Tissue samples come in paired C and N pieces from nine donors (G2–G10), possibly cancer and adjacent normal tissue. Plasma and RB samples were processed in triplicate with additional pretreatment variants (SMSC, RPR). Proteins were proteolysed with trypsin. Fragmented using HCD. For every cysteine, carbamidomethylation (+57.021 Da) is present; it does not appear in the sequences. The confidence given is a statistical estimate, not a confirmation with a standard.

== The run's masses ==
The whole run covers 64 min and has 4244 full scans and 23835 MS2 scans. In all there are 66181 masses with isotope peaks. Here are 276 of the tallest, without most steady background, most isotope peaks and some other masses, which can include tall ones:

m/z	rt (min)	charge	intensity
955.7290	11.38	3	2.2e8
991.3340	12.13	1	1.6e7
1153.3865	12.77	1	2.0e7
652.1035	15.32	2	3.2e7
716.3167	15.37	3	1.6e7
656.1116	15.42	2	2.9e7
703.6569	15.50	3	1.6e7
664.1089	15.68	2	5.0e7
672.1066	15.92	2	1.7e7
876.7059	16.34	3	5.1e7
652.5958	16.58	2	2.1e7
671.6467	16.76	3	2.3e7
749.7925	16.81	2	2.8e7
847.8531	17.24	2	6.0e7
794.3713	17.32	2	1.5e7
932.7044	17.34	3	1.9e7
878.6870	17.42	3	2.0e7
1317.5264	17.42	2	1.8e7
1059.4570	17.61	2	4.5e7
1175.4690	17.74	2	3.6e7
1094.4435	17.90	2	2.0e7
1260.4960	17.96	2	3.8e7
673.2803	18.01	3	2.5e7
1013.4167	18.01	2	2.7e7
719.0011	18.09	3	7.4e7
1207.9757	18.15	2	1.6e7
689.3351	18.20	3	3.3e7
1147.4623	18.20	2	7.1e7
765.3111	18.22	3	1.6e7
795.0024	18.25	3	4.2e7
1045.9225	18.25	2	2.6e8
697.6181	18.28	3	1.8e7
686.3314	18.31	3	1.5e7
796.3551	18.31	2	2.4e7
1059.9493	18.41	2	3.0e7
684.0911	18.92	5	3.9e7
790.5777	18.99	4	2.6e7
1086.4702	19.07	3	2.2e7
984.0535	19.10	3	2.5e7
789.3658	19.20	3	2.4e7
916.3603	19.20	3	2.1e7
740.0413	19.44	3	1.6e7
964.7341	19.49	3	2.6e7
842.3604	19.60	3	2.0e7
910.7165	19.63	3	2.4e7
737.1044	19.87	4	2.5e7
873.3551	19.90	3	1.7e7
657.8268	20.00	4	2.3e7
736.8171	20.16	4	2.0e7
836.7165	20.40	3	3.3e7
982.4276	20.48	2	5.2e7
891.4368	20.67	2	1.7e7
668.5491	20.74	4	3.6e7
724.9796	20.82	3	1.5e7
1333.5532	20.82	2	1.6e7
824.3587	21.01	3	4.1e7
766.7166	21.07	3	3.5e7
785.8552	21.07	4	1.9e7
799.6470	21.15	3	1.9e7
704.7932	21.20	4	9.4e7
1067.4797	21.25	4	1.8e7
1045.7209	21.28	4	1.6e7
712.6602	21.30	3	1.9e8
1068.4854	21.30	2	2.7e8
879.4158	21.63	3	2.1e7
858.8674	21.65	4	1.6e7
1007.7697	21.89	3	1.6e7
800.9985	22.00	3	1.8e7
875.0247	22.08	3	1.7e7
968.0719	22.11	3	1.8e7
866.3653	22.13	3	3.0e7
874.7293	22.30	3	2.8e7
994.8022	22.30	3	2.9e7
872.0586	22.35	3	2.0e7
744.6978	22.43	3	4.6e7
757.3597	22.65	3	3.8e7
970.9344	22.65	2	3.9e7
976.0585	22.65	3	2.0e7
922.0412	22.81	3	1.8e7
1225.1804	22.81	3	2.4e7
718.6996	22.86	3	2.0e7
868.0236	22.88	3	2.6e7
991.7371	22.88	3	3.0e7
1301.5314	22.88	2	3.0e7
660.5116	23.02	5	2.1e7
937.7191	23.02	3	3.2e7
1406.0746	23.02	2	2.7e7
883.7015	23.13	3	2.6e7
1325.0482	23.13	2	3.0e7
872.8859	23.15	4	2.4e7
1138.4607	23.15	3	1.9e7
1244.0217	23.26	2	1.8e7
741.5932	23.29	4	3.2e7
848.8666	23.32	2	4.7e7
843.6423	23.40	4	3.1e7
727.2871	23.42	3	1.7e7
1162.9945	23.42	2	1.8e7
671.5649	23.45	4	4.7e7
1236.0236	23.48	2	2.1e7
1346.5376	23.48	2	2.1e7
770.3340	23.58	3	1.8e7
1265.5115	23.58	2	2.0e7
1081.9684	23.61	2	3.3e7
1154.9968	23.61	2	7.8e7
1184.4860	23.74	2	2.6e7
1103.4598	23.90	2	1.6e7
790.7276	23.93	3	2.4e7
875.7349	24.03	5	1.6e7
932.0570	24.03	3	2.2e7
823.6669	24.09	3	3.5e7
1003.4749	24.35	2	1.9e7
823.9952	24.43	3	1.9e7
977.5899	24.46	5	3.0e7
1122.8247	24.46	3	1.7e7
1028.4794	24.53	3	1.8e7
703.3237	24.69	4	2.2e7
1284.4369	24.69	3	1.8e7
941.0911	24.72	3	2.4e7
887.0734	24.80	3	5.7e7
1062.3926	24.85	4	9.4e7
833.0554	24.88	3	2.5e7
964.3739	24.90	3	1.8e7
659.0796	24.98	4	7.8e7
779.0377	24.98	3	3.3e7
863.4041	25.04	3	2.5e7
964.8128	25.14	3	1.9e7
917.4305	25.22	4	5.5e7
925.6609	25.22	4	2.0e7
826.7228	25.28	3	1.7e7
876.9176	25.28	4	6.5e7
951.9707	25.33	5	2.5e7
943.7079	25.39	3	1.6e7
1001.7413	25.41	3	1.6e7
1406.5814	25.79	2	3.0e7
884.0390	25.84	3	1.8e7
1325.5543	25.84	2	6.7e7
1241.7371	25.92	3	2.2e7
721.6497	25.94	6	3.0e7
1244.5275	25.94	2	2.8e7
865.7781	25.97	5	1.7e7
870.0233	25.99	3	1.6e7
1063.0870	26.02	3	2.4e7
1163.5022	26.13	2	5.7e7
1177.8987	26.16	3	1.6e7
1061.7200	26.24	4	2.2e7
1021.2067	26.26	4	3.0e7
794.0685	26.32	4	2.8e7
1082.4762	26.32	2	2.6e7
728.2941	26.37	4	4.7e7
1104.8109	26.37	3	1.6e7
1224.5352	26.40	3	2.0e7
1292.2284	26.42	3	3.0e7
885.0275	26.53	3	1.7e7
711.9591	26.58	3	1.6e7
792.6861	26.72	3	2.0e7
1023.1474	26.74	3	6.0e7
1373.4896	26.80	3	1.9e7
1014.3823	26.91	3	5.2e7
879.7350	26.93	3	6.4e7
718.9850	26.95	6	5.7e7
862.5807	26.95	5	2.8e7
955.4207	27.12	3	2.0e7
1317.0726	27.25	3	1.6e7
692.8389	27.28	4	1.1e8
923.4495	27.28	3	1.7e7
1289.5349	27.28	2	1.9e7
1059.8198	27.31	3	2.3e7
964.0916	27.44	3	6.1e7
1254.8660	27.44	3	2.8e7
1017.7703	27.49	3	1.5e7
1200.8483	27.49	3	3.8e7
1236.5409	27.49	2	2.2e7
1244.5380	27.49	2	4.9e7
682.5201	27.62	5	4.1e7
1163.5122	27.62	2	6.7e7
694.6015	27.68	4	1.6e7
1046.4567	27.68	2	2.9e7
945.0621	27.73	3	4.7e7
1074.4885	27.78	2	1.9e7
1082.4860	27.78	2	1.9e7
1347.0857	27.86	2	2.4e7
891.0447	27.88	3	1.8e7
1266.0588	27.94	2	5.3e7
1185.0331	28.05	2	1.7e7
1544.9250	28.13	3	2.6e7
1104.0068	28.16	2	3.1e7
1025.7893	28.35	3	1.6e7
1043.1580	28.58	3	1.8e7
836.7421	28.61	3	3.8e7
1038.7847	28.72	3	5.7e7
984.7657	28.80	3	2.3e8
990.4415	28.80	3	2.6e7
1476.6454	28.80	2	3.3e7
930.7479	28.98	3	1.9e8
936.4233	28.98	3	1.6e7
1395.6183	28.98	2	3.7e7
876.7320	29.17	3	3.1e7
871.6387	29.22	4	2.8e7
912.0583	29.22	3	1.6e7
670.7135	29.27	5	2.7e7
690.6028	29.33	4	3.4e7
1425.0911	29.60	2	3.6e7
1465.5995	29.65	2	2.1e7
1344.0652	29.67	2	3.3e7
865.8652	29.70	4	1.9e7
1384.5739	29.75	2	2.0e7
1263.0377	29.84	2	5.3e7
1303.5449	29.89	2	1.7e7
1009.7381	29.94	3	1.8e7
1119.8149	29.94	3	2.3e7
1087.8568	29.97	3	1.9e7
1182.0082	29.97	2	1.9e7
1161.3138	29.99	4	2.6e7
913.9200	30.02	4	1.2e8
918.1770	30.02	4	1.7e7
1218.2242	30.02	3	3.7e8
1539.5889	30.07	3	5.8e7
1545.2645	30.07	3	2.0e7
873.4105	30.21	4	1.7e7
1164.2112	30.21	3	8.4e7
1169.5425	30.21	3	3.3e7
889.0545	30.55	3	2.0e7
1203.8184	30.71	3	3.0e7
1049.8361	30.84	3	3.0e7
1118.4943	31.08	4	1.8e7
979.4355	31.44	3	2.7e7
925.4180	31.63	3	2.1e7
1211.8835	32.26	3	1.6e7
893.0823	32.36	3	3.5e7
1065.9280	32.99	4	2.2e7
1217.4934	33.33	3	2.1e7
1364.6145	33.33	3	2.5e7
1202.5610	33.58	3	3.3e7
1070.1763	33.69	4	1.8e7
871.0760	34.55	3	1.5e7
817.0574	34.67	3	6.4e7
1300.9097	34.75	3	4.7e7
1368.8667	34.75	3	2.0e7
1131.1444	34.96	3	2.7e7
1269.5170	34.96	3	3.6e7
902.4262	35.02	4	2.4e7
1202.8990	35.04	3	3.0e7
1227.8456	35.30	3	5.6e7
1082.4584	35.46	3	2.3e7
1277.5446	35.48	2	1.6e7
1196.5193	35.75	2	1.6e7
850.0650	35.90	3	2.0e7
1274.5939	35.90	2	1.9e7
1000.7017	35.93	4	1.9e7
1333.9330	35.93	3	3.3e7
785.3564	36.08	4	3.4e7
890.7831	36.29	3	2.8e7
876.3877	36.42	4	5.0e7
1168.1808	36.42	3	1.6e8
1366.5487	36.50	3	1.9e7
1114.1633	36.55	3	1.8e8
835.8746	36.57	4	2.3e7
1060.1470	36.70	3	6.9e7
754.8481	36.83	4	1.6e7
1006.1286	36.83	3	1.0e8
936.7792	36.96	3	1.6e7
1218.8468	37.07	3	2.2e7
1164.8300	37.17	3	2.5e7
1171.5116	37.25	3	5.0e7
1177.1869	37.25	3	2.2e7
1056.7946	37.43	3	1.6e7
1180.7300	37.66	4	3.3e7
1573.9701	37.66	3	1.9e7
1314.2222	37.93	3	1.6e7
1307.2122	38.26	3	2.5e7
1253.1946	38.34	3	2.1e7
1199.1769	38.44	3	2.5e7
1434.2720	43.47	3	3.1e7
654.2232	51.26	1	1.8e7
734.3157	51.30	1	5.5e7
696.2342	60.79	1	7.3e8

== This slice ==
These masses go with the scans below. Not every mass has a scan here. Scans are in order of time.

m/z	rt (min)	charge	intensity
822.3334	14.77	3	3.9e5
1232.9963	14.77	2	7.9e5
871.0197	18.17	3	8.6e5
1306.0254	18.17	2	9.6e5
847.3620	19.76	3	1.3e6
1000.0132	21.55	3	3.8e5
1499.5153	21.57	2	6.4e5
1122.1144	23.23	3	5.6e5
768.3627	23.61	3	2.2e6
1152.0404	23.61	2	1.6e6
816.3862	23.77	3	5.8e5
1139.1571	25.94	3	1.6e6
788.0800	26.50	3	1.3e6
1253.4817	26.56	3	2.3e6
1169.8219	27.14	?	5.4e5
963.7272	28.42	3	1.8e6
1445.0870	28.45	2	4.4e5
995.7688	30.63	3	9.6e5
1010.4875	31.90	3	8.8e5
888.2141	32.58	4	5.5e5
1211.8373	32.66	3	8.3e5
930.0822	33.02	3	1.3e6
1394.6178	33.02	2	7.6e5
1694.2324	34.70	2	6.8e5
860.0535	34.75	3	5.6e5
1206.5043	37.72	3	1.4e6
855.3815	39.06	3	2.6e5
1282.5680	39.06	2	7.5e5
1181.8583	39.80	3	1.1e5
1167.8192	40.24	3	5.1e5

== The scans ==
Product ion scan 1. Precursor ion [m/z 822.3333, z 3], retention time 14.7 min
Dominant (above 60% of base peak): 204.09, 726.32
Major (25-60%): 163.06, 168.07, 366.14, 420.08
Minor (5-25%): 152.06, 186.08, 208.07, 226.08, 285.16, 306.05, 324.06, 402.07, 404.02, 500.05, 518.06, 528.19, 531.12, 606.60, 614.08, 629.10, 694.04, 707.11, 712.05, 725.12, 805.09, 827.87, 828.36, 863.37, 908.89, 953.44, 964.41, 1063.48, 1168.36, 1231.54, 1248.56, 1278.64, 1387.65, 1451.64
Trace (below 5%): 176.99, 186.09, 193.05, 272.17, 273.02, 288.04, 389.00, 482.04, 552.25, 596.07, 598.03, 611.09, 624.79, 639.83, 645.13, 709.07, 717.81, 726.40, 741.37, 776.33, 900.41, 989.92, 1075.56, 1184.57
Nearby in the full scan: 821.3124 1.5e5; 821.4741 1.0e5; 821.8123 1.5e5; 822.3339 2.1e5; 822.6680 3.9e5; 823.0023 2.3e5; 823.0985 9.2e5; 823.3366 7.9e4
Peptide: AN[Glycan:HexNAc2Hex5]VTSENNM[Oxidation]PR
Reliability: 90%
Peaks accounted for:
HexNAc-2H2O oxonium 168.07
HexNAc-H2O oxonium 186.08
b2 186.09
HexNAc oxonium 204.09
y2 272.17
b3 285.16
HexHexNAc oxonium 366.14
Hex2HexNAc oxonium 528.19
Y2³⁺ 552.25
Y0²⁺ 624.79
Y1²⁺ 726.32
y6 776.33
Y2²⁺ 827.87
Y2²⁺ isotope 828.36
y7 863.37
y8-CH4SO 900.41
Y3²⁺ 908.89
y8 964.41
Y4²⁺ 989.92
y9 1063.48
Y0 1248.56
Y1 1451.64

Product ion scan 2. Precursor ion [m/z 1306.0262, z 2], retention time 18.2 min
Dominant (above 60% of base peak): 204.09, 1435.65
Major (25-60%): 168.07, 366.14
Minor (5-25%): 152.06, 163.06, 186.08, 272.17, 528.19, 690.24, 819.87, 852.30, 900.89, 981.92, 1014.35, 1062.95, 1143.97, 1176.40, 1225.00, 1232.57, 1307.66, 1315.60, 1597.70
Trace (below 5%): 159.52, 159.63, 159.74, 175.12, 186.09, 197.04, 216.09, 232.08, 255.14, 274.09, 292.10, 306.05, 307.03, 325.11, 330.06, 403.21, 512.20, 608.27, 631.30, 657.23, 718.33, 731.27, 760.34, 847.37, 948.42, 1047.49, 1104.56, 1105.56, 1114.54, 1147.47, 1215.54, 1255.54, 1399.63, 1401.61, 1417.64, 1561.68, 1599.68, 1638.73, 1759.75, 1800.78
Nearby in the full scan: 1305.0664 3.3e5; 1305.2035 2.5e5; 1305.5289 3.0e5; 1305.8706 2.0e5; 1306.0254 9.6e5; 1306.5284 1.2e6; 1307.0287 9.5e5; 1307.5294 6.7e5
Peptide: ANVTSENNMPR with an N-glycan of about 1378 Da, composition not settled
Reliability: 90%
Peaks accounted for:
HexNAc-2H2O oxonium 168.07
y1 175.12
HexNAc-H2O oxonium 186.08
b2 186.09
HexNAc oxonium 204.09
y2-NH3 255.14
y2 272.17
HexHexNAc oxonium 366.14
y3 403.21
Hex2HexNAc oxonium 528.19
y5 631.30
Y1²⁺ 718.33
y6 760.34
Y2²⁺ 819.87
y7 847.37
Y3²⁺ 900.89
y8 948.42
Y4²⁺ 981.92
y9 1047.49
Y5²⁺ 1062.95
Y0 1232.57
Y1 1435.65
Y2 1638.73
Y3 1800.78

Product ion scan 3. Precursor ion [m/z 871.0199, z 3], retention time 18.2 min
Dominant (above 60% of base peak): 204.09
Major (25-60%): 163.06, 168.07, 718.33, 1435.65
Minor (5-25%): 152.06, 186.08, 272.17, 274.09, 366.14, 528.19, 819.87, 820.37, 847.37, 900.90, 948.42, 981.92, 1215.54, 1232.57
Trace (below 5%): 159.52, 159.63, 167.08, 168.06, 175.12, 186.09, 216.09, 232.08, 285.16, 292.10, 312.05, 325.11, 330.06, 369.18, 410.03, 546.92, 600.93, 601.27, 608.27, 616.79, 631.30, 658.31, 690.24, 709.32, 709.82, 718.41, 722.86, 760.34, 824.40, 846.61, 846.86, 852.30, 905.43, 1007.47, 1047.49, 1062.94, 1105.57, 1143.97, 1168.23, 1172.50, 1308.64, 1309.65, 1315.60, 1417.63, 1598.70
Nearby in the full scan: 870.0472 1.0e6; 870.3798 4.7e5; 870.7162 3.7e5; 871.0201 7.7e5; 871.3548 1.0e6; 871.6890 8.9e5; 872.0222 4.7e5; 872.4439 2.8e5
Peptide: ANVTSENNMPR carrying about 1378 Da of N-glycan of unsettled composition
Reliability: 90%
Peaks accounted for:
HexNAc-2H2O oxonium 168.07
y1 175.12
HexNAc-H2O oxonium 186.08
b2 186.09
HexNAc oxonium 204.09
y2 272.17
b3 285.16
HexHexNAc oxonium 366.14
b4-NH3 369.18
Hex2HexNAc oxonium 528.19
Y2³⁺ 546.92
Y3³⁺ 600.93
Y3³⁺ isotope 601.27
Y0²⁺ 616.79
y5 631.30
Y1²⁺ 718.33
y6 760.34
Y2²⁺ 819.87
Y2²⁺ isotope 820.37
y7 847.37
Y3²⁺ 900.90
y8 948.42
Y4²⁺ 981.92
y9 1047.49
Y5²⁺ 1062.94
Y0 1232.57
Y1 1435.65

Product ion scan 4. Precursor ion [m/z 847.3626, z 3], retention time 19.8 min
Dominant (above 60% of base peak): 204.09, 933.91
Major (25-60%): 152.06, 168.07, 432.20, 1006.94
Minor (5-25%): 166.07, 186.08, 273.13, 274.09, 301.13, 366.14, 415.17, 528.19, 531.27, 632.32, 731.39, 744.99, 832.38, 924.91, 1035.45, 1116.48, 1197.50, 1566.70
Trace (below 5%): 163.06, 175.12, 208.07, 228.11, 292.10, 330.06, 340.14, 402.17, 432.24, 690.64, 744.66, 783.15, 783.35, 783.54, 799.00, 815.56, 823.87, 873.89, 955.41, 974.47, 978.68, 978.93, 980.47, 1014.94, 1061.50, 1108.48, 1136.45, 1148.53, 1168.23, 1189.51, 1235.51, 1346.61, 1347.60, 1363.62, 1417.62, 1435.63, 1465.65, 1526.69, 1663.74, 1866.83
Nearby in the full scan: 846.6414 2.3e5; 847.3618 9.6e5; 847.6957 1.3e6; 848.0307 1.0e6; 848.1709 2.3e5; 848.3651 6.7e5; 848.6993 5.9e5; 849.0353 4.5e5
Peptide: HYTNSSQDVTVPCR carrying about 876 Da of N-glycan of unsettled composition
Reliability: 90%
Peaks accounted for:
HexNAc-2H2O oxonium 168.07
y1 175.12
HexNAc-H2O oxonium 186.08
HexNAc oxonium 204.09
a2 273.13
b2 301.13
HexHexNAc oxonium 366.14
b3 402.17
y3-NH3 415.17
y3 432.20
Hex2HexNAc oxonium 528.19
y4 531.27
y5 632.32
Y2³⁺ 690.64
y6 731.39
Y3³⁺ 744.66
Y3³⁺ isotope 744.99
Y0²⁺ 832.38
Y1²⁺ 933.91
y8 974.47
Y1+Fuc²⁺ 1006.94
Y2²⁺ 1035.45
y9 1061.50
Y2+Fuc²⁺ 1108.48
y10 1148.53
Y4²⁺ 1197.50
y12 1363.62
y13 1526.69
Y0 1663.74
Y1 1866.83

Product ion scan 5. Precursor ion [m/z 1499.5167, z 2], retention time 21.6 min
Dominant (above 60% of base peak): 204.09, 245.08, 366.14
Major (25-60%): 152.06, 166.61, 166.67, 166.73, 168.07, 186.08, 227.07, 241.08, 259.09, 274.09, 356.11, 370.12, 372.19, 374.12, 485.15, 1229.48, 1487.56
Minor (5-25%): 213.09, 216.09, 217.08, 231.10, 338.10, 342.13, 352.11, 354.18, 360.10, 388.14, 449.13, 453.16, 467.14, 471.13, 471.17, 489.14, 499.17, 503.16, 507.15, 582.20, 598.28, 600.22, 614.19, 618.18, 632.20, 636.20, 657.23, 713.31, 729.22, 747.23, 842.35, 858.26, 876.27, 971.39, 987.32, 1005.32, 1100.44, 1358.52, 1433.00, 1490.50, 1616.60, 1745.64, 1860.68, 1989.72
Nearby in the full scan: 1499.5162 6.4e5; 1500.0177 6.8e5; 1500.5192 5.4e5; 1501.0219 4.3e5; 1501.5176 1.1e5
Peptide: KNEPEDEEEEEEEEDEDEEEEDED
Reliability: 99%
Peaks accounted for:
y2-H2O 245.08
int(PED) 342.13
b3-H2O 354.18
int(EDE-H2O) 356.11
y3-H2O 360.10
int(EEE-H2O) 370.12
b3 372.19
int(EDE) 374.12
int(EEE) 388.14
int(EPED) 471.17
y4-H2O 489.14
int(EDEE) 503.16
y4 507.15
b5 598.28
y5-H2O 618.18
y5 636.20
b6 713.31
y6-H2O 747.23
b7 842.35
y7-H2O 876.27
b8 971.39
b9 1100.44
b10 1229.48
b11 1358.52
b23²⁺ 1433.00
b12 1487.56
parent-H2O²⁺ 1490.50
b13 1616.60
b14 1745.64
b15 1860.68
b16 1989.72

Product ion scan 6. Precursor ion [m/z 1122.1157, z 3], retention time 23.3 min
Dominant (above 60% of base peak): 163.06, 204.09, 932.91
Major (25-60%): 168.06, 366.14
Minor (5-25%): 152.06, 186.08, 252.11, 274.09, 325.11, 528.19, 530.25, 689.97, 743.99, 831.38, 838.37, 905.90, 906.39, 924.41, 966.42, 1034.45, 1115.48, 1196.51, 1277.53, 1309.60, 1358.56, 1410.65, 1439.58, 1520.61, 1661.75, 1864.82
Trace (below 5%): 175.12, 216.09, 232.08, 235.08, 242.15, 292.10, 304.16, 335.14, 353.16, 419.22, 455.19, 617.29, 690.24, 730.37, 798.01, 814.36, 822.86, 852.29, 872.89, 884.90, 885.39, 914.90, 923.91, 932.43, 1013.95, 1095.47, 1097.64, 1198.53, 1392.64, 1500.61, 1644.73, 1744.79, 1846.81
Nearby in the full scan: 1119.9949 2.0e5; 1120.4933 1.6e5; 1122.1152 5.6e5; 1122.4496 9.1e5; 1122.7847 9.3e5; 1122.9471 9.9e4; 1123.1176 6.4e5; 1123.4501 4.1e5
Peptide: NHTITEQPMCFQR plus an N-glycan near 1703 Da; its composition is open
Reliability: 90%
Peaks accounted for:
HexNAc-2H2O oxonium 168.06
y1 175.12
HexNAc-H2O oxonium 186.08
HexNAc oxonium 204.09
b2-NH3 235.08
b2 252.11
b3-H2O 335.14
b3 353.16
HexHexNAc oxonium 366.14
Hex2HexNAc oxonium 528.19
Y2³⁺ 689.97
Y3³⁺ 743.99
Y4³⁺ 798.01
Y0²⁺ 831.38
y6 838.37
Y1²⁺ 932.91
y7 966.42
y8 1095.47
Y3²⁺ 1115.48
y9 1196.51
Y5²⁺ 1277.53
y10 1309.60
y11-H2O 1392.64
y11 1410.65
Y0 1661.75
Y1 1864.82

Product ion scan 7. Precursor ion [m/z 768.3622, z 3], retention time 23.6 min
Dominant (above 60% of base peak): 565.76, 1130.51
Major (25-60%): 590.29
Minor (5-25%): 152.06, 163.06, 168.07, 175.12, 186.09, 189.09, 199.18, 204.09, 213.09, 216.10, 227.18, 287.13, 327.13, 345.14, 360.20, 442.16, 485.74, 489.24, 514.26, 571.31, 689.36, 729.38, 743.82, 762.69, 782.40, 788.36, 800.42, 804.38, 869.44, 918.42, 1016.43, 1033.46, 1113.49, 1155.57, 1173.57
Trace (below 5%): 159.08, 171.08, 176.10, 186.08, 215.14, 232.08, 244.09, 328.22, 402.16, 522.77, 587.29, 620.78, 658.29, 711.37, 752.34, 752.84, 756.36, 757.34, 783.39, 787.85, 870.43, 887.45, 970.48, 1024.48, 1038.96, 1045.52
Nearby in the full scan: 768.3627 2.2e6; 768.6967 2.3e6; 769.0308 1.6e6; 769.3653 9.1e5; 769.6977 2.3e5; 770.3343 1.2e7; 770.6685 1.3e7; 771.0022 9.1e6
Peptide: ILTNESAASTGQPDNDVTEGQR
Reliability: 99%
Peaks accounted for:
int(SA) 159.08
int(ST-H2O) 171.08
y1 175.12
int(GQ) 186.09
int(ST) 189.09
a2 199.18
int(PD) 213.09
int(LT) 215.14
int(TN) 216.10
b2 227.18
int(NE) 244.09
y5-NH3²⁺ 287.13
int(PDN) 327.13
b3 328.22
int(TNE) 345.14
y3 360.20
int(NESA) 402.16
int(PDND) 442.16
y4 489.24
y10²⁺ 565.76
b5 571.31
y5 590.29
y11-H2O²⁺ 620.78
y12²⁺ 658.29
y6 689.36
b7-H2O 711.37
b7 729.38
y14-NH3²⁺ 743.82
y14²⁺ 752.34
y14²⁺ isotope 752.84
parent-NH3³⁺ 762.69
b8-H2O 782.40
b8-NH3 783.39
y15²⁺ 787.85
y15²⁺ isotope 788.36
b8 800.42
y7 804.38
b9-H2O 869.44
b9-NH3 870.43
b9 887.45
y8 918.42
b10-H2O 970.48
y9-NH3 1016.43
y9 1033.46
y20²⁺ 1038.96
b11 1045.52
y10-NH3 1113.49
y10 1130.51
b12-H2O 1155.57
b12 1173.57

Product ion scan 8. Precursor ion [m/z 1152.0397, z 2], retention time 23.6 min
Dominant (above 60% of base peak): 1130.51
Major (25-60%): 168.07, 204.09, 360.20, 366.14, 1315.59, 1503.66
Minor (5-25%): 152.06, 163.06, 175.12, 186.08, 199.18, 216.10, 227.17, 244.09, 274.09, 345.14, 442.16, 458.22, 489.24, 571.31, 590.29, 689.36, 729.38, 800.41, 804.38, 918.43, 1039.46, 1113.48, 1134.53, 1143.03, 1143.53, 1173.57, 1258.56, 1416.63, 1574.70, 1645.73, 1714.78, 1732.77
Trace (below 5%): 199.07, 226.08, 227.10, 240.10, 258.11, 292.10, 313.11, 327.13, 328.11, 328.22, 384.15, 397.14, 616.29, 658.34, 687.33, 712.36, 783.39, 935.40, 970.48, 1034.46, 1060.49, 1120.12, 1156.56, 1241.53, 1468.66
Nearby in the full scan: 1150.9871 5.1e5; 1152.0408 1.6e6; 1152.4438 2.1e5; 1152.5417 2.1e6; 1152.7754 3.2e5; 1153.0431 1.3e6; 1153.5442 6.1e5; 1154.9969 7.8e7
The same neutral mass as scan 7, at another charge and at about the same time. Recurring here: that scan's y1, y3, y4, y5, y6, y7, y8 and y10.
Peptide: ILTNESAASTGQPDNDVTEGQR
Reliability: 99%
Peaks accounted for:
y1 175.12
a2 199.18
int(TN) 216.10
int(NE-H2O) 226.08
b2 227.17
int(NE) 244.09
int(PDN) 327.13
b3 328.22
int(TNE) 345.14
y3 360.20
int(PDND) 442.16
int(LTNE) 458.22
y4 489.24
b5 571.31
y5 590.29
b6 658.34
y6 689.36
b7-NH3 712.36
b7 729.38
b8-NH3 783.39
b8 800.41
y7 804.38
y8 918.43
b10-H2O 970.48
y10-NH3 1113.48
y10 1130.51
parent-H2O²⁺ 1143.03
parent-NH3²⁺ 1143.53
b12 1173.57
y11-NH3 1241.53
y11 1258.56
y12 1315.59
y13 1416.63
y14 1503.66
y15 1574.70
y16 1645.73
y17 1732.77

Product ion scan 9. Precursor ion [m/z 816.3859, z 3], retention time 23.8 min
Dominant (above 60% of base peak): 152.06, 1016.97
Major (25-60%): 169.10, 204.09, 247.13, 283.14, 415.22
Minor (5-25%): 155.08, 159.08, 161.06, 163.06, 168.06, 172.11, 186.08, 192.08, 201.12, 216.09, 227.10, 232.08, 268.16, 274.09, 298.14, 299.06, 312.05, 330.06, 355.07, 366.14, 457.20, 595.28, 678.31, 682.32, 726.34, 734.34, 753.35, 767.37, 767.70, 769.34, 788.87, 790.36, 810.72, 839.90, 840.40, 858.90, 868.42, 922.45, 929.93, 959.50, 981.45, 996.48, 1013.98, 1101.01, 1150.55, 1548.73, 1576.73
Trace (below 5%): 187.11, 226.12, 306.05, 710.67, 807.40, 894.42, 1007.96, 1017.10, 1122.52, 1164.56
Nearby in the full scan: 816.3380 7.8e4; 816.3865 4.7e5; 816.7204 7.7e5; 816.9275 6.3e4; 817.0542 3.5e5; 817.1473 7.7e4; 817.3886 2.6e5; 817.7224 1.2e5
Peptide: SSPGQPEAGPEGAQERPSQAAPAVE
Reliability: 60%
Other candidates: none of these (prob. 40%)
Peaks accounted for:
int(AGP) 226.12
y2 247.13
int(PAV) 268.16
int(PGQ) 283.14
int(PEA) 298.14
y4 415.22
b5 457.20
b20²⁺ 981.45
b21-H2O²⁺ 1007.96
b21²⁺ 1016.97
b23²⁺ 1101.01
b24²⁺ 1150.55

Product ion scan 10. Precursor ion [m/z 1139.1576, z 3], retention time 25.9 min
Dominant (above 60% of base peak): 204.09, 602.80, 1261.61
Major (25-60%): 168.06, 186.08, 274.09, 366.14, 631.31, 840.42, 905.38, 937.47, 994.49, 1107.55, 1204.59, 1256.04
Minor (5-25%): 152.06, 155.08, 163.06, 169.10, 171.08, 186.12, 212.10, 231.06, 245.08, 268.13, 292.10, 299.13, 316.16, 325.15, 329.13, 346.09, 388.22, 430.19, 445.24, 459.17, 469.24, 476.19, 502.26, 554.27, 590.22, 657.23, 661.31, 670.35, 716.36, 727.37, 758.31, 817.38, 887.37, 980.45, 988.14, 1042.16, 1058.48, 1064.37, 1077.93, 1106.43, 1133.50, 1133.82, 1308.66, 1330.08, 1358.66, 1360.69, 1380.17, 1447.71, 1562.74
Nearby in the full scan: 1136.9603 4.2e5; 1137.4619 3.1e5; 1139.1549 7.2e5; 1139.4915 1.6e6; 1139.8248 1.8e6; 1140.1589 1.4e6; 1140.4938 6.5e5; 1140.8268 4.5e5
Peptide: DEGKCPAFPNSCTCTQDSVGPP[Oxidation]GPP[Oxidation]GPAGGP[Oxidation]GAK
Reliability: 75%
Other candidates: none of these (prob. 25%)
Peaks accounted for:
int(GP) 155.08
int(PA) 169.10
int(P[Oxidation]G) 171.08
int(GK) 186.12
int(PN) 212.10
b2 245.08
int(GPP[Oxidation]) 268.13
int(PNS) 299.13
int(PAF) 316.16
int(GPP[Oxidation]G) 325.15
int(CPA) 329.13
y4 388.22
b4 430.19
y5 445.24
int(PNSC) 459.17
y11²⁺ 469.24
int(CPAF) 476.19
y6 502.26
y13²⁺ 554.27
b5 590.22
y14²⁺ 602.80
y15²⁺ 631.31
y8 670.35
y9 727.37
b7 758.31
y10 840.42
b8-H2O 887.37
b8 905.38
y11 937.47
y12 994.49
b19²⁺ 1077.93
b20²⁺ 1106.43
y13 1107.55
y14 1204.59
y26²⁺ 1256.04
y15 1261.61
y16 1360.69
y17 1447.71
y18 1562.74

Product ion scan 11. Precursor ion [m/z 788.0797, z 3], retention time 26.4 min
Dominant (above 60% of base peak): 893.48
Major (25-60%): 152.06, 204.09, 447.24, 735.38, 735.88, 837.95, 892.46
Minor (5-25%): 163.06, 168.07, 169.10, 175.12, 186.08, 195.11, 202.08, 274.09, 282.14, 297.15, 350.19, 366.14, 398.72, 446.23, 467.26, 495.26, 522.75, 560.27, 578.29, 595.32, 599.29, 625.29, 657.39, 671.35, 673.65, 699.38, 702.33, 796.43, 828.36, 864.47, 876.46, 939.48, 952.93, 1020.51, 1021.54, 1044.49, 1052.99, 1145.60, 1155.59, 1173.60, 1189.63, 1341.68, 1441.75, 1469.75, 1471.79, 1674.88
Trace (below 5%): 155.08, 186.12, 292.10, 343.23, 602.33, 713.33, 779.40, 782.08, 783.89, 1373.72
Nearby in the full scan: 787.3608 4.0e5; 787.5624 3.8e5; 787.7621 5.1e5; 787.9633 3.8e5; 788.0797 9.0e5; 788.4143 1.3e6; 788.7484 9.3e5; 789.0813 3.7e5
Peptide: NSSGPRPPVPPSPAQPPPGVSPSR
Reliability: 99%
Peaks accounted for:
int(GP) 155.08
int(PA) 169.10
y1 175.12
int(PP) 195.11
b2 202.08
int(PPS) 282.14
int(PAQ) 297.15
y7²⁺ 350.19
y8²⁺ 398.72
y4 446.23
y9²⁺ 447.24
b10²⁺ 495.26
b12-H2O²⁺ 578.29
y12²⁺ 595.32
b6 599.29
y6 602.33
b14²⁺ 671.35
y7 699.38
b15²⁺ 735.38
y15²⁺ 735.88
y8-NH3 779.40
parent-H2O³⁺ 782.08
y8 796.43
a9 864.47
y9-NH3 876.46
b9 892.46
y9 893.48
y10 1021.54
a12 1145.60
b12-H2O 1155.59
b12 1173.60
y12 1189.63
b14 1341.68
y14 1373.72
a15 1441.75
b15 1469.75

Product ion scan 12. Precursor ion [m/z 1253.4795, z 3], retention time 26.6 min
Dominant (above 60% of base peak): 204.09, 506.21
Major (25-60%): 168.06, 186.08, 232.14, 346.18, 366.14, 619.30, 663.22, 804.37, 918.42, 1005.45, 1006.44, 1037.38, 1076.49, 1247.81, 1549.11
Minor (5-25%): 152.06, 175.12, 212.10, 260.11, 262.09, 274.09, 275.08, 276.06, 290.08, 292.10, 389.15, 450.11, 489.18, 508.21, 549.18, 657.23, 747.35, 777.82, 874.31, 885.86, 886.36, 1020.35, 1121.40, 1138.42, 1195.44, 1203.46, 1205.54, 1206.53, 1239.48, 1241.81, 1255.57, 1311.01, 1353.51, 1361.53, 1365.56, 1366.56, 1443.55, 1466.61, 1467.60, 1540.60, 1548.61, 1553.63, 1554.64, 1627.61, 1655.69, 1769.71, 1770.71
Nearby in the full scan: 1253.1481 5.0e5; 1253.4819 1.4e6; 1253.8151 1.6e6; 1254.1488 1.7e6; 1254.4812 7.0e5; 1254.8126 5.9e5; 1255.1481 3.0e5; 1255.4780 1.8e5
Peptide: no peptide assigned

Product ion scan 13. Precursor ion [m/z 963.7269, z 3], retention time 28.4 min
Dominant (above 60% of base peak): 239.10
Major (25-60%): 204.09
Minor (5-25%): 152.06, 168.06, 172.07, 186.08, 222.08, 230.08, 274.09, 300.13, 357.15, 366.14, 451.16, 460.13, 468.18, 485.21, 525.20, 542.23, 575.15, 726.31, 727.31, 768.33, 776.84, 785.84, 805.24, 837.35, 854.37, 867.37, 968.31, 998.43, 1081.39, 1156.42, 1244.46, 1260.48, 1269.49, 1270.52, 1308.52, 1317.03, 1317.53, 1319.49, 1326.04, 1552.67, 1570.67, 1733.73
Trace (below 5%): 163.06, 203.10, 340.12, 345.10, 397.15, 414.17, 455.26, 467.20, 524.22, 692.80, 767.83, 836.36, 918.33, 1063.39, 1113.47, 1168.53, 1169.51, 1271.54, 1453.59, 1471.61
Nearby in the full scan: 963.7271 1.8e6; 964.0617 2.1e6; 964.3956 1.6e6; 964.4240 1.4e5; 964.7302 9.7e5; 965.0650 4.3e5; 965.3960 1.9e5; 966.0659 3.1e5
Peptide: GNQGGAGPSQGSGGGTGGSVYTEDNDDDLYG
Reliability: 90%
Peaks accounted for:
b2 172.07
int(DN) 230.08
y2 239.10
b3 300.13
b4-NH3 340.12
int(DND) 345.10
b4 357.15
b5-NH3 397.15
b5 414.17
int(DNDD) 460.13
b6-H2O 467.20
b6-NH3 468.18
b6 485.21
b7-H2O 524.22
b7-NH3 525.20
b7 542.23
b9 726.31
b10-H2O 836.36
b10-NH3 837.35
b10 854.37
b12 998.43
y10 1156.42
y11 1319.49
b19-H2O 1453.59
b19 1471.61
b20-H2O 1552.67
b20 1570.67
b21 1733.73

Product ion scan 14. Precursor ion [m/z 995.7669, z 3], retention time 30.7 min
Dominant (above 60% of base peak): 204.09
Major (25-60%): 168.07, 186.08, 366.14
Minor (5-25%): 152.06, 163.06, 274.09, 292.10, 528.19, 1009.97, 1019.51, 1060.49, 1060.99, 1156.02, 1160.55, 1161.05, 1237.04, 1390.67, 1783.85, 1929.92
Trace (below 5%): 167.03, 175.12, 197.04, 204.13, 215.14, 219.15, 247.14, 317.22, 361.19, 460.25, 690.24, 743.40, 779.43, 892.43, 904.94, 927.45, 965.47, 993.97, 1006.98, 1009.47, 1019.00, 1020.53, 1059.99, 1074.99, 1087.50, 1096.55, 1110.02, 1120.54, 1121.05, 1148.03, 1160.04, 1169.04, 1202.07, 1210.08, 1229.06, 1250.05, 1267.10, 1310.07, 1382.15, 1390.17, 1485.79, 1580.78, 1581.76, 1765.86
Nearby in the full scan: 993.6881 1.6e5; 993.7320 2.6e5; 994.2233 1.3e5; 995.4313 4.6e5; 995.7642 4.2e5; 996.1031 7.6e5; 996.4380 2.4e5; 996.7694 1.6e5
Peptide: EAGNITTDGYEILGK, glycosylated (about 1404 Da of glycan, composition uncertain), taking the precursor as the M+1 isotope peak
Reliability: 90%
Peaks accounted for:
HexNAc-2H2O oxonium 168.07
HexNAc-H2O oxonium 186.08
HexNAc oxonium 204.09
y2 204.13
int(IT) 215.14
y3 317.22
HexHexNAc oxonium 366.14
Hex2HexNAc oxonium 528.19
y7 779.43
Y1²⁺ 892.43
Y1+Fuc²⁺ 965.47
Y2²⁺ 993.97
Y3²⁺ 1074.99
y10 1096.55
Y4²⁺ 1156.02
Y5²⁺ 1237.04
Y0 1580.78
Y1 1783.85
Y1+Fuc 1929.92

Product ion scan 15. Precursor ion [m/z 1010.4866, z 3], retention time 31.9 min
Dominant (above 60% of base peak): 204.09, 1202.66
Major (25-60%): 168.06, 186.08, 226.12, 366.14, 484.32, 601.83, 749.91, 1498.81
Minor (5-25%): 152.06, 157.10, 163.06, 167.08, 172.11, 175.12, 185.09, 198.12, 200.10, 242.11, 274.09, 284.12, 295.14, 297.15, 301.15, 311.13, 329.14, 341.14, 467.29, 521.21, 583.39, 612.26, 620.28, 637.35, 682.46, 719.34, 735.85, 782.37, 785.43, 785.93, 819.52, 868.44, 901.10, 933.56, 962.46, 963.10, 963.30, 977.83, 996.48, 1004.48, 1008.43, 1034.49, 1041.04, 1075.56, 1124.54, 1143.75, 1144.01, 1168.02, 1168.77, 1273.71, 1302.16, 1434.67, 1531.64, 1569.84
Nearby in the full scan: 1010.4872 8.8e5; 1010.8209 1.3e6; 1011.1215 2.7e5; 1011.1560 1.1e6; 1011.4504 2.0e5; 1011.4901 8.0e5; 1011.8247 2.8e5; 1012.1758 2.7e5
Peptide: SGPSPGEGIS[Phospho]PQSAQAPQAPGDNHVVPVLR
Reliability: 98%
Peaks accounted for:
int(PS-CO) 157.10
int(PS-H2O) 167.08
int(AQ-CO) 172.11
y1 175.12
int(PS) 185.09
int(PQ-CO) 198.12
int(AQ) 200.10
int(PQ) 226.12
b3 242.11
int(PGE) 284.12
int(QAP) 297.15
a4 301.15
b4-H2O 311.13
b4 329.14
int(PGEG) 341.14
y8²⁺ 467.29
y4 484.32
int(PGDNH) 521.21
y5 583.39
y11²⁺ 601.83
b7 612.26
int(PGDNHV) 620.28
y12²⁺ 637.35
y6 682.46
y14²⁺ 749.91
b9 782.37
y15²⁺ 785.43
y15²⁺ isotope 785.93
y7 819.52
y8 933.56
y28³⁺ 962.46
parent-H3PO4³⁺ 977.83
parent-H2O³⁺ 1004.48
y20²⁺ 1041.04
y21-H3PO4²⁺ 1075.56
y21²⁺ 1124.54
y11 1202.66
y26-H3PO4²⁺ 1302.16
y14 1498.81
b16 1531.64
y15 1569.84

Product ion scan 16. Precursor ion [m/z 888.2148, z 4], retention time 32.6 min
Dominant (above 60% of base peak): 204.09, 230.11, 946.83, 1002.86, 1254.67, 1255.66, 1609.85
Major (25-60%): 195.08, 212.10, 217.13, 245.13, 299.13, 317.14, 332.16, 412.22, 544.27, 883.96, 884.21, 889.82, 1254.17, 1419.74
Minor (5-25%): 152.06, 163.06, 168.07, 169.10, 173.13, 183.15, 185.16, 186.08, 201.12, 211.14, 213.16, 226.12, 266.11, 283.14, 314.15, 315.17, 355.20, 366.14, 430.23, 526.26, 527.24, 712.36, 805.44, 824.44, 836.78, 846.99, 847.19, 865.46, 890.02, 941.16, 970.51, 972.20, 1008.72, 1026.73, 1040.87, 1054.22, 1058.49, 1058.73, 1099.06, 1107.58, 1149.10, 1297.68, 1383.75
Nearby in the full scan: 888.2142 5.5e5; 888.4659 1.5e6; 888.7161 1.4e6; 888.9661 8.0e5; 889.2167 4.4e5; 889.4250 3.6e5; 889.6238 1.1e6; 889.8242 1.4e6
Peptide: TQSLNPAPFSPLTAQQMKPEKPSTLQRPQETV
Reliability: 90%
Peaks accounted for:
int(PA) 169.10
int(PL-CO) 183.15
y2-H2O 201.12
int(PL) 211.14
b2-H2O 212.10
int(PF-CO) 217.13
int(PQ) 226.12
b2 230.11
int(PF) 245.13
int(NPA) 283.14
b3-H2O 299.13
int(PFS-H2O) 314.15
int(SLN) 315.17
b3 317.14
int(PFS) 332.16
int(KPE) 355.20
b4-H2O 412.22
b4 430.23
b5-H2O 526.26
b5-NH3 527.24
b5 544.27
b7 712.36
y14²⁺ 805.44
y23³⁺ 865.46
parent-NH3⁴⁺ 883.96
parent-NH3⁴⁺ isotope 884.21
b26³⁺ 941.16
y25³⁺ 946.83
y26³⁺ 970.51
y27³⁺ 1002.86
y28³⁺ 1040.87
y30³⁺ 1107.58
y20²⁺ 1149.10
y22²⁺ 1254.17
y22²⁺ isotope 1254.67
y11 1255.66
y23²⁺ 1297.68
y12 1383.75
y25²⁺ 1419.74
y14 1609.85

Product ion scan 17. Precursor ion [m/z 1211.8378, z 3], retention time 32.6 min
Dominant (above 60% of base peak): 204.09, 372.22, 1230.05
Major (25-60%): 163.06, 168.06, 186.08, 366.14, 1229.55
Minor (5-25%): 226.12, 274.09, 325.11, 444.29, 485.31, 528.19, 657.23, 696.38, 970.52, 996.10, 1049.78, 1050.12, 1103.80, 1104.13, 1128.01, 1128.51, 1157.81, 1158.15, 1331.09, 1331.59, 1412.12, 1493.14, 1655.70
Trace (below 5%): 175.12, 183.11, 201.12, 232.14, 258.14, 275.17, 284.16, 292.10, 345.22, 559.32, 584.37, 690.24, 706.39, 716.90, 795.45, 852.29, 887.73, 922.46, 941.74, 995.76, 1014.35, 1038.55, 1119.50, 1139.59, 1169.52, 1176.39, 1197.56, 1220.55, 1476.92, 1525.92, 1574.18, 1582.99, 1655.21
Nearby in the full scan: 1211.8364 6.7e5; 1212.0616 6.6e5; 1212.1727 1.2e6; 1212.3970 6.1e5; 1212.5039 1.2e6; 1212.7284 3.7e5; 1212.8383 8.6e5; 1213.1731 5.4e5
Peptide: VTTYCNETM[Oxidation]TGWVHDVLGR carrying about 1378 Da of N-glycan of unsettled composition
Reliability: 90%
Peaks accounted for:
HexNAc-2H2O oxonium 168.06
y1 175.12
b2-H2O 183.11
HexNAc-H2O oxonium 186.08
b2 201.12
HexNAc oxonium 204.09
y2 232.14
b3-H2O 284.16
y3 345.22
HexHexNAc oxonium 366.14
y4 444.29
Hex2HexNAc oxonium 528.19
y5 559.32
y6 696.38
y7 795.45
Y2³⁺ 887.73
Y3³⁺ 941.74
Y4³⁺ 995.76
Y4³⁺ isotope 996.10
y9 1038.55
Y5³⁺ 1049.78
Y5³⁺ isotope 1050.12
Y0²⁺ 1128.01
Y0²⁺ isotope 1128.51
y10 1139.59
Y1²⁺ 1229.55
Y1²⁺ isotope 1230.05
Y2²⁺ 1331.09
Y2²⁺ isotope 1331.59
Y3²⁺ 1412.12
Y4²⁺ 1493.14
Y5²⁺ 1574.18

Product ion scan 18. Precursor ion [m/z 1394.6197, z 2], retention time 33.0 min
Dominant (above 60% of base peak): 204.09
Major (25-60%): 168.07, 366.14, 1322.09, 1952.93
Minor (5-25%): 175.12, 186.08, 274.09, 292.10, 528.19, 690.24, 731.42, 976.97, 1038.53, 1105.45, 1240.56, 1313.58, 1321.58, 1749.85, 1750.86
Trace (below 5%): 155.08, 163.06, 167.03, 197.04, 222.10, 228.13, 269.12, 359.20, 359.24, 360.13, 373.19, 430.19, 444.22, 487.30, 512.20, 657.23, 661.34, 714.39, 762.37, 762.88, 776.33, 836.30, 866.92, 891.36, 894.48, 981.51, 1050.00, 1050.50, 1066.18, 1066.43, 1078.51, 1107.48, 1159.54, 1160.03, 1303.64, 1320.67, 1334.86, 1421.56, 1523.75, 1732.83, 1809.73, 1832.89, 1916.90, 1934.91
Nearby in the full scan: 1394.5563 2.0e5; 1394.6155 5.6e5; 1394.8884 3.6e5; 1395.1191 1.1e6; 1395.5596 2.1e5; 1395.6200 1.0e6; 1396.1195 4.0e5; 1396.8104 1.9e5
Peptide: SDLNPANGSYPFQALR, glycosylated (about 1038 Da of glycan, composition uncertain)
Reliability: 90%
Peaks accounted for:
HexNAc-2H2O oxonium 168.07
y1 175.12
HexNAc-H2O oxonium 186.08
HexNAc oxonium 204.09
int(LN) 228.13
y3 359.24
HexHexNAc oxonium 366.14
int(PFQ) 373.19
b4 430.19
int(PFQA) 444.22
y4 487.30
HexHexNAcFuc oxonium 512.20
Hex2HexNAc oxonium 528.19
y6-NH3 714.39
y6 731.42
y7 894.48
Y1²⁺ 976.97
y8 981.51
y9 1038.53
Y1+Fuc²⁺ 1050.00
Y1+Fuc²⁺ isotope 1050.50
Y2²⁺ 1078.51
Y3²⁺ 1159.54
Y4²⁺ 1240.56
y12-NH3 1303.64
y12 1320.67
Y5²⁺ 1321.58
Y5²⁺ isotope 1322.09
Y0 1749.85
Y0 isotope 1750.86
Y1 1952.93

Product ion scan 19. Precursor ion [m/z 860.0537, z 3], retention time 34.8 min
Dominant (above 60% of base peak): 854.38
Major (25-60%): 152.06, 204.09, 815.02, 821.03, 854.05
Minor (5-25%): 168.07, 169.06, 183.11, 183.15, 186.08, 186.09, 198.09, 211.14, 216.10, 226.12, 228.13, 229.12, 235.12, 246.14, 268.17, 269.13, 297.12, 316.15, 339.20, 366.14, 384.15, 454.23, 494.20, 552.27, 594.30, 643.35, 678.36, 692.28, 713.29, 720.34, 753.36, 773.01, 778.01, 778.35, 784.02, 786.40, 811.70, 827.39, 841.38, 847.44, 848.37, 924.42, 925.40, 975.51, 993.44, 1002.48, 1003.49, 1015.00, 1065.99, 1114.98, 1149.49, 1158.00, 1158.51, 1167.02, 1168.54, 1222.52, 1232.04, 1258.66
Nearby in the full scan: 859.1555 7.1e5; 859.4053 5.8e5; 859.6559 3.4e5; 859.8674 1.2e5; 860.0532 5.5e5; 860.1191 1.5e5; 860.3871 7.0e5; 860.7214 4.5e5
Peptide: QGGASQSDKT[Phospho]PEELFHPLGADSQV
Reliability: 50%
Other candidates: QGGASQS[Phospho]DKTPEELFHPLGADSQV (prob. 30%); none of these (prob. 20%)
Localization is not certain.
Peaks accounted for, taking the likeliest candidate:
b2-NH3 169.06
b2 186.09
int(GAS-H2O) 198.09
int(GAS) 216.10
y2-H2O 228.13
y2-NH3 229.12
y2 246.14
int(PLG) 268.17
b4-NH3 297.12
y3-NH3 316.15
int(PLGA) 339.20
b5-NH3 384.15
int(PLGAD) 454.23
b8-H2O 713.29
int(PEELFH) 753.36
y8 786.40
parent-H3PO4³⁺ 827.39
b9-H2O 841.38
parent-H2O³⁺ 854.05
parent-NH3³⁺ 854.38
y16²⁺ 924.42
b18-NH3²⁺ 993.44
b20²⁺ 1065.99
b21-NH3²⁺ 1114.98
b22-H2O²⁺ 1158.00
b22-NH3²⁺ 1158.51
b22²⁺ 1167.02
y21²⁺ 1168.54
b23-NH3²⁺ 1222.52

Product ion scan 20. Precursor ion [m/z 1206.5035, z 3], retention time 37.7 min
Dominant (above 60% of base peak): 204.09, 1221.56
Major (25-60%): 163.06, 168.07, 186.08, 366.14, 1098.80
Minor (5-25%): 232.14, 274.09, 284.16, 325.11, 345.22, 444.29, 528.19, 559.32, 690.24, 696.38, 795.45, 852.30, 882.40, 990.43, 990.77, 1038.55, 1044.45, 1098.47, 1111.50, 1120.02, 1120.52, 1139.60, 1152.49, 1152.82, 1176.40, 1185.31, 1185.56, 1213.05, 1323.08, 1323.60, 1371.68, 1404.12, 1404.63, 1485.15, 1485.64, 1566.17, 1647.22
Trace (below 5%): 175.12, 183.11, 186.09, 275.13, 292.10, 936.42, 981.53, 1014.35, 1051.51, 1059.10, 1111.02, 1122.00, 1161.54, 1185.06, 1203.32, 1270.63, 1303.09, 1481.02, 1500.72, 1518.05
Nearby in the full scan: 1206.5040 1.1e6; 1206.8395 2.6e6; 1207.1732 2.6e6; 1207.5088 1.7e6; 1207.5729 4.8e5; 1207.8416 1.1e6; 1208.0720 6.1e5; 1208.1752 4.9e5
Peptide: VTTYCNETMTGWVHDVLGR, glycosylated (about 1378 Da of glycan, composition uncertain)
Reliability: 90%
Peaks accounted for:
HexNAc-2H2O oxonium 168.07
y1 175.12
b2-H2O 183.11
HexNAc-H2O oxonium 186.08
HexNAc oxonium 204.09
y2 232.14
b3-H2O 284.16
y3 345.22
HexHexNAc oxonium 366.14
y4 444.29
Hex2HexNAc oxonium 528.19
y5 559.32
y6 696.38
y7 795.45
Y2³⁺ 882.40
Y3³⁺ 936.42
y8 981.53
Y4³⁺ 990.43
Y4³⁺ isotope 990.77
y9 1038.55
Y5³⁺ 1044.45
Y0²⁺ 1120.02
Y0²⁺ isotope 1120.52
y10 1139.60
Y1²⁺ 1221.56
y11 1270.63
Y2²⁺ 1323.08
Y2²⁺ isotope 1323.60
y12 1371.68
Y3²⁺ 1404.12
Y3²⁺ isotope 1404.63
Y4²⁺ 1485.15
Y4²⁺ isotope 1485.64
y13 1500.72
Y5²⁺ 1566.17

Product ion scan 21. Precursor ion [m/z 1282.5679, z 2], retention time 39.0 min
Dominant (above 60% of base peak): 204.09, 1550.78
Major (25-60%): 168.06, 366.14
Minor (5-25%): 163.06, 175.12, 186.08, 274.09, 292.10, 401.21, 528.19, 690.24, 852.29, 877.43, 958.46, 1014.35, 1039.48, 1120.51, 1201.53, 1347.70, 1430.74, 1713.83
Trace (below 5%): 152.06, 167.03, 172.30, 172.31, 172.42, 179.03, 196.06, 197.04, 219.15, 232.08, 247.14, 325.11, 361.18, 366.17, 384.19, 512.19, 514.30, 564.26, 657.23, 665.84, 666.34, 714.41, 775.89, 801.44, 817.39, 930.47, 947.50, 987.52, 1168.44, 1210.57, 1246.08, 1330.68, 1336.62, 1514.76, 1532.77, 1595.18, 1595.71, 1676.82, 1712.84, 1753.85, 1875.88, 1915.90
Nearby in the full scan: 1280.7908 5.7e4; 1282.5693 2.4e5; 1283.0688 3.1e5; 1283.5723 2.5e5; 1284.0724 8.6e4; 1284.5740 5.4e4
Peptide: FVNWSSLLPER carrying about 1216 Da of N-glycan of unsettled composition
Reliability: 90%
Peaks accounted for:
HexNAc-2H2O oxonium 168.06
y1 175.12
HexNAc-H2O oxonium 186.08
HexNAc oxonium 204.09
a2 219.15
b2 247.14
b3 361.18
HexHexNAc oxonium 366.14
y3-NH3 384.19
y3 401.21
y4 514.30
Hex2HexNAc oxonium 528.19
y6 714.41
Y1²⁺ 775.89
y7 801.44
b7-NH3 817.39
Y2²⁺ 877.43
b8-NH3 930.47
b8 947.50
Y3²⁺ 958.46
y8 987.52
Y4²⁺ 1039.48
Y5²⁺ 1120.51
Y0 1347.70
Y1 1550.78
Y2 1753.85
Y3 1915.90

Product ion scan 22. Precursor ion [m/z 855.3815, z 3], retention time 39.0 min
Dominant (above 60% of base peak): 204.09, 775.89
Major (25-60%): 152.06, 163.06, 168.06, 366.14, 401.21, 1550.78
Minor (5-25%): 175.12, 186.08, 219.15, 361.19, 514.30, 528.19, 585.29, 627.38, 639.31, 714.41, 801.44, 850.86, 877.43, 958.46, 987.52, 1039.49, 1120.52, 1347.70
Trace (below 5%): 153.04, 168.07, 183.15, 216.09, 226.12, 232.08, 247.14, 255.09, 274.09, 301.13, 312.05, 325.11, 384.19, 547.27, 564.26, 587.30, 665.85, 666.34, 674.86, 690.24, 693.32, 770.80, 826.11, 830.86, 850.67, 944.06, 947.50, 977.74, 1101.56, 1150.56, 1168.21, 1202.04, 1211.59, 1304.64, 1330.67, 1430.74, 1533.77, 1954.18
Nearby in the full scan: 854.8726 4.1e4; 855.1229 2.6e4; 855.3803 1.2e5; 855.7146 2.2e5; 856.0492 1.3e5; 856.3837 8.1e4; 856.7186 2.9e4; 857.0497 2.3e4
Peptide: FVN[Glycan:HexNAc2Hex5]WSSLLPER
Reliability: 90%
Peaks accounted for:
HexNAc-2H2O oxonium 168.06
y1 175.12
HexNAc-H2O oxonium 186.08
HexNAc oxonium 204.09
a2 219.15
b2 247.14
int(NW) 301.13
b3 361.19
HexHexNAc oxonium 366.14
y3-NH3 384.19
y3 401.21
y4 514.30
Hex2HexNAc oxonium 528.19
b4 547.27
Y2³⁺ 585.29
y5 627.38
Y3³⁺ 639.31
Y4³⁺ 693.32
y6 714.41
Y1²⁺ 775.89
y7 801.44
Y2²⁺ 877.43
b8 947.50
Y3²⁺ 958.46
y8 987.52
Y4²⁺ 1039.49
y9 1101.56
Y5²⁺ 1120.52
Y0 1347.70
Y1 1550.78

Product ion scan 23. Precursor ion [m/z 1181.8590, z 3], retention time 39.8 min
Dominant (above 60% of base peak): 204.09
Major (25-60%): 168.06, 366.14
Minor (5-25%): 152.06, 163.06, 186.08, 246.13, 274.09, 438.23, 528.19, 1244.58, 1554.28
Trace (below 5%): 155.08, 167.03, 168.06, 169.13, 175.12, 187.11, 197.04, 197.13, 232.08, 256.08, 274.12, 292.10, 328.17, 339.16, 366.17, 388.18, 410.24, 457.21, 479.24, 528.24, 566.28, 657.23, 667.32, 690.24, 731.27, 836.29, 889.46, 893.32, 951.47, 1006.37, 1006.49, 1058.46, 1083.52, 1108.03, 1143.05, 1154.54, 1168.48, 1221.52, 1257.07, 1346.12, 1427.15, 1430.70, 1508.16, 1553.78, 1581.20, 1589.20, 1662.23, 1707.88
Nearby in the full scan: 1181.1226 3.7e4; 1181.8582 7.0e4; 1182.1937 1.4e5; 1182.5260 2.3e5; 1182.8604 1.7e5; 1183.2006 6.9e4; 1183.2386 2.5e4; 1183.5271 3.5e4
Peptide: CIPVMEAQEYIANVTSSSSAK carrying about 1257 Da of N-glycan of unsettled composition, taking the precursor as the M+1 isotope peak
Reliability: 90%
Peaks accounted for:
HexNAc-2H2O oxonium 168.06
int(PV-CO) 169.13
HexNAc-H2O oxonium 186.08
int(PV) 197.13
HexNAc oxonium 204.09
a2 246.13
b2 274.12
int(PVM) 328.17
HexHexNAc oxonium 366.14
int(PVME) 457.21
y5 479.24
Hex2HexNAc oxonium 528.19
y6 566.28
y7 667.32
y10 951.47
y19²⁺ 1006.49
b9 1058.46
Y0²⁺ 1143.05
b10 1221.52
Y1²⁺ 1244.58
Y2²⁺ 1346.12
Y3²⁺ 1427.15
Y4²⁺ 1508.16
Y5²⁺ 1589.20

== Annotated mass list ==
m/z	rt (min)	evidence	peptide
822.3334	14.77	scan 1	AN[Glycan:HexNAc2Hex5]VTSENNM[Oxidation]PR
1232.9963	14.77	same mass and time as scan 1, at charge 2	AN[Glycan:HexNAc2Hex5]VTSENNM[Oxidation]PR
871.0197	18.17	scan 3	ANVTSENNMPR plus an N-glycan near 1378 Da; its composition is open
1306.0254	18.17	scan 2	ANVTSENNMPR with an N-glycan of about 1378 Da, composition not settled
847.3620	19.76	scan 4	HYTNSSQDVTVPCR carrying about 876 Da of N-glycan of unsettled composition
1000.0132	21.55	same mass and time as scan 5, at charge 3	KNEPEDEEEEEEEEDEDEEEEDED
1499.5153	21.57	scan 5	KNEPEDEEEEEEEEDEDEEEEDED
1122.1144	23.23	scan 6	NHTITEQPMCFQR, glycosylated (about 1703 Da of glycan, composition uncertain)
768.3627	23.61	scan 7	ILTNESAASTGQPDNDVTEGQR
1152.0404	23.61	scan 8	ILTNESAASTGQPDNDVTEGQR
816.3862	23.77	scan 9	SSPGQPEAGPEGAQERPSQAAPAVE (uncertain)
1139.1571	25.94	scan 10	DEGKCPAFPNSCTCTQDSVGPP[Oxidation]GPP[Oxidation]GPAGGP[Oxidation]GAK (uncertain)
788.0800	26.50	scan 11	NSSGPRPPVPPSPAQPPPGVSPSR
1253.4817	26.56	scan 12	no label
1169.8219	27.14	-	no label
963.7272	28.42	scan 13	GNQGGAGPSQGSGGGTGGSVYTEDNDDDLYG
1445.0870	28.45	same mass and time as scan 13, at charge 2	GNQGGAGPSQGSGGGTGGSVYTEDNDDDLYG
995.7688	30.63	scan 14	EAGNITTDGYEILGK with an N-glycan of about 1404 Da, composition not settled, taking the precursor as the M+1 isotope peak
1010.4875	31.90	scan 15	SGPSPGEGIS[Phospho]PQSAQAPQAPGDNHVVPVLR
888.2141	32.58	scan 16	TQSLNPAPFSPLTAQQMKPEKPSTLQRPQETV
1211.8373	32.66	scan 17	VTTYCNETM[Oxidation]TGWVHDVLGR carrying about 1378 Da of N-glycan of unsettled composition
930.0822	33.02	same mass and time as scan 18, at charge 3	SDLNPANGSYPFQALR carrying about 1038 Da of N-glycan of unsettled composition
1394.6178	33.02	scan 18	SDLNPANGSYPFQALR plus an N-glycan near 1038 Da; its composition is open
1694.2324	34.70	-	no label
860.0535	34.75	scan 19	QGGASQSDKT[Phospho]PEELFHPLGADSQV (only a guess)
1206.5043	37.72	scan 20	VTTYCNETMTGWVHDVLGR with an N-glycan of about 1378 Da, composition not settled
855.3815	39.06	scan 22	FVN[Glycan:HexNAc2Hex5]WSSLLPER
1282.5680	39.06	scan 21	FVNWSSLLPER, glycosylated (about 1216 Da of glycan, composition uncertain)
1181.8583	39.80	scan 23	CIPVMEAQEYIANVTSSSSAK, glycosylated (about 1257 Da of glycan, composition uncertain), taking the precursor as the M+1 isotope peak
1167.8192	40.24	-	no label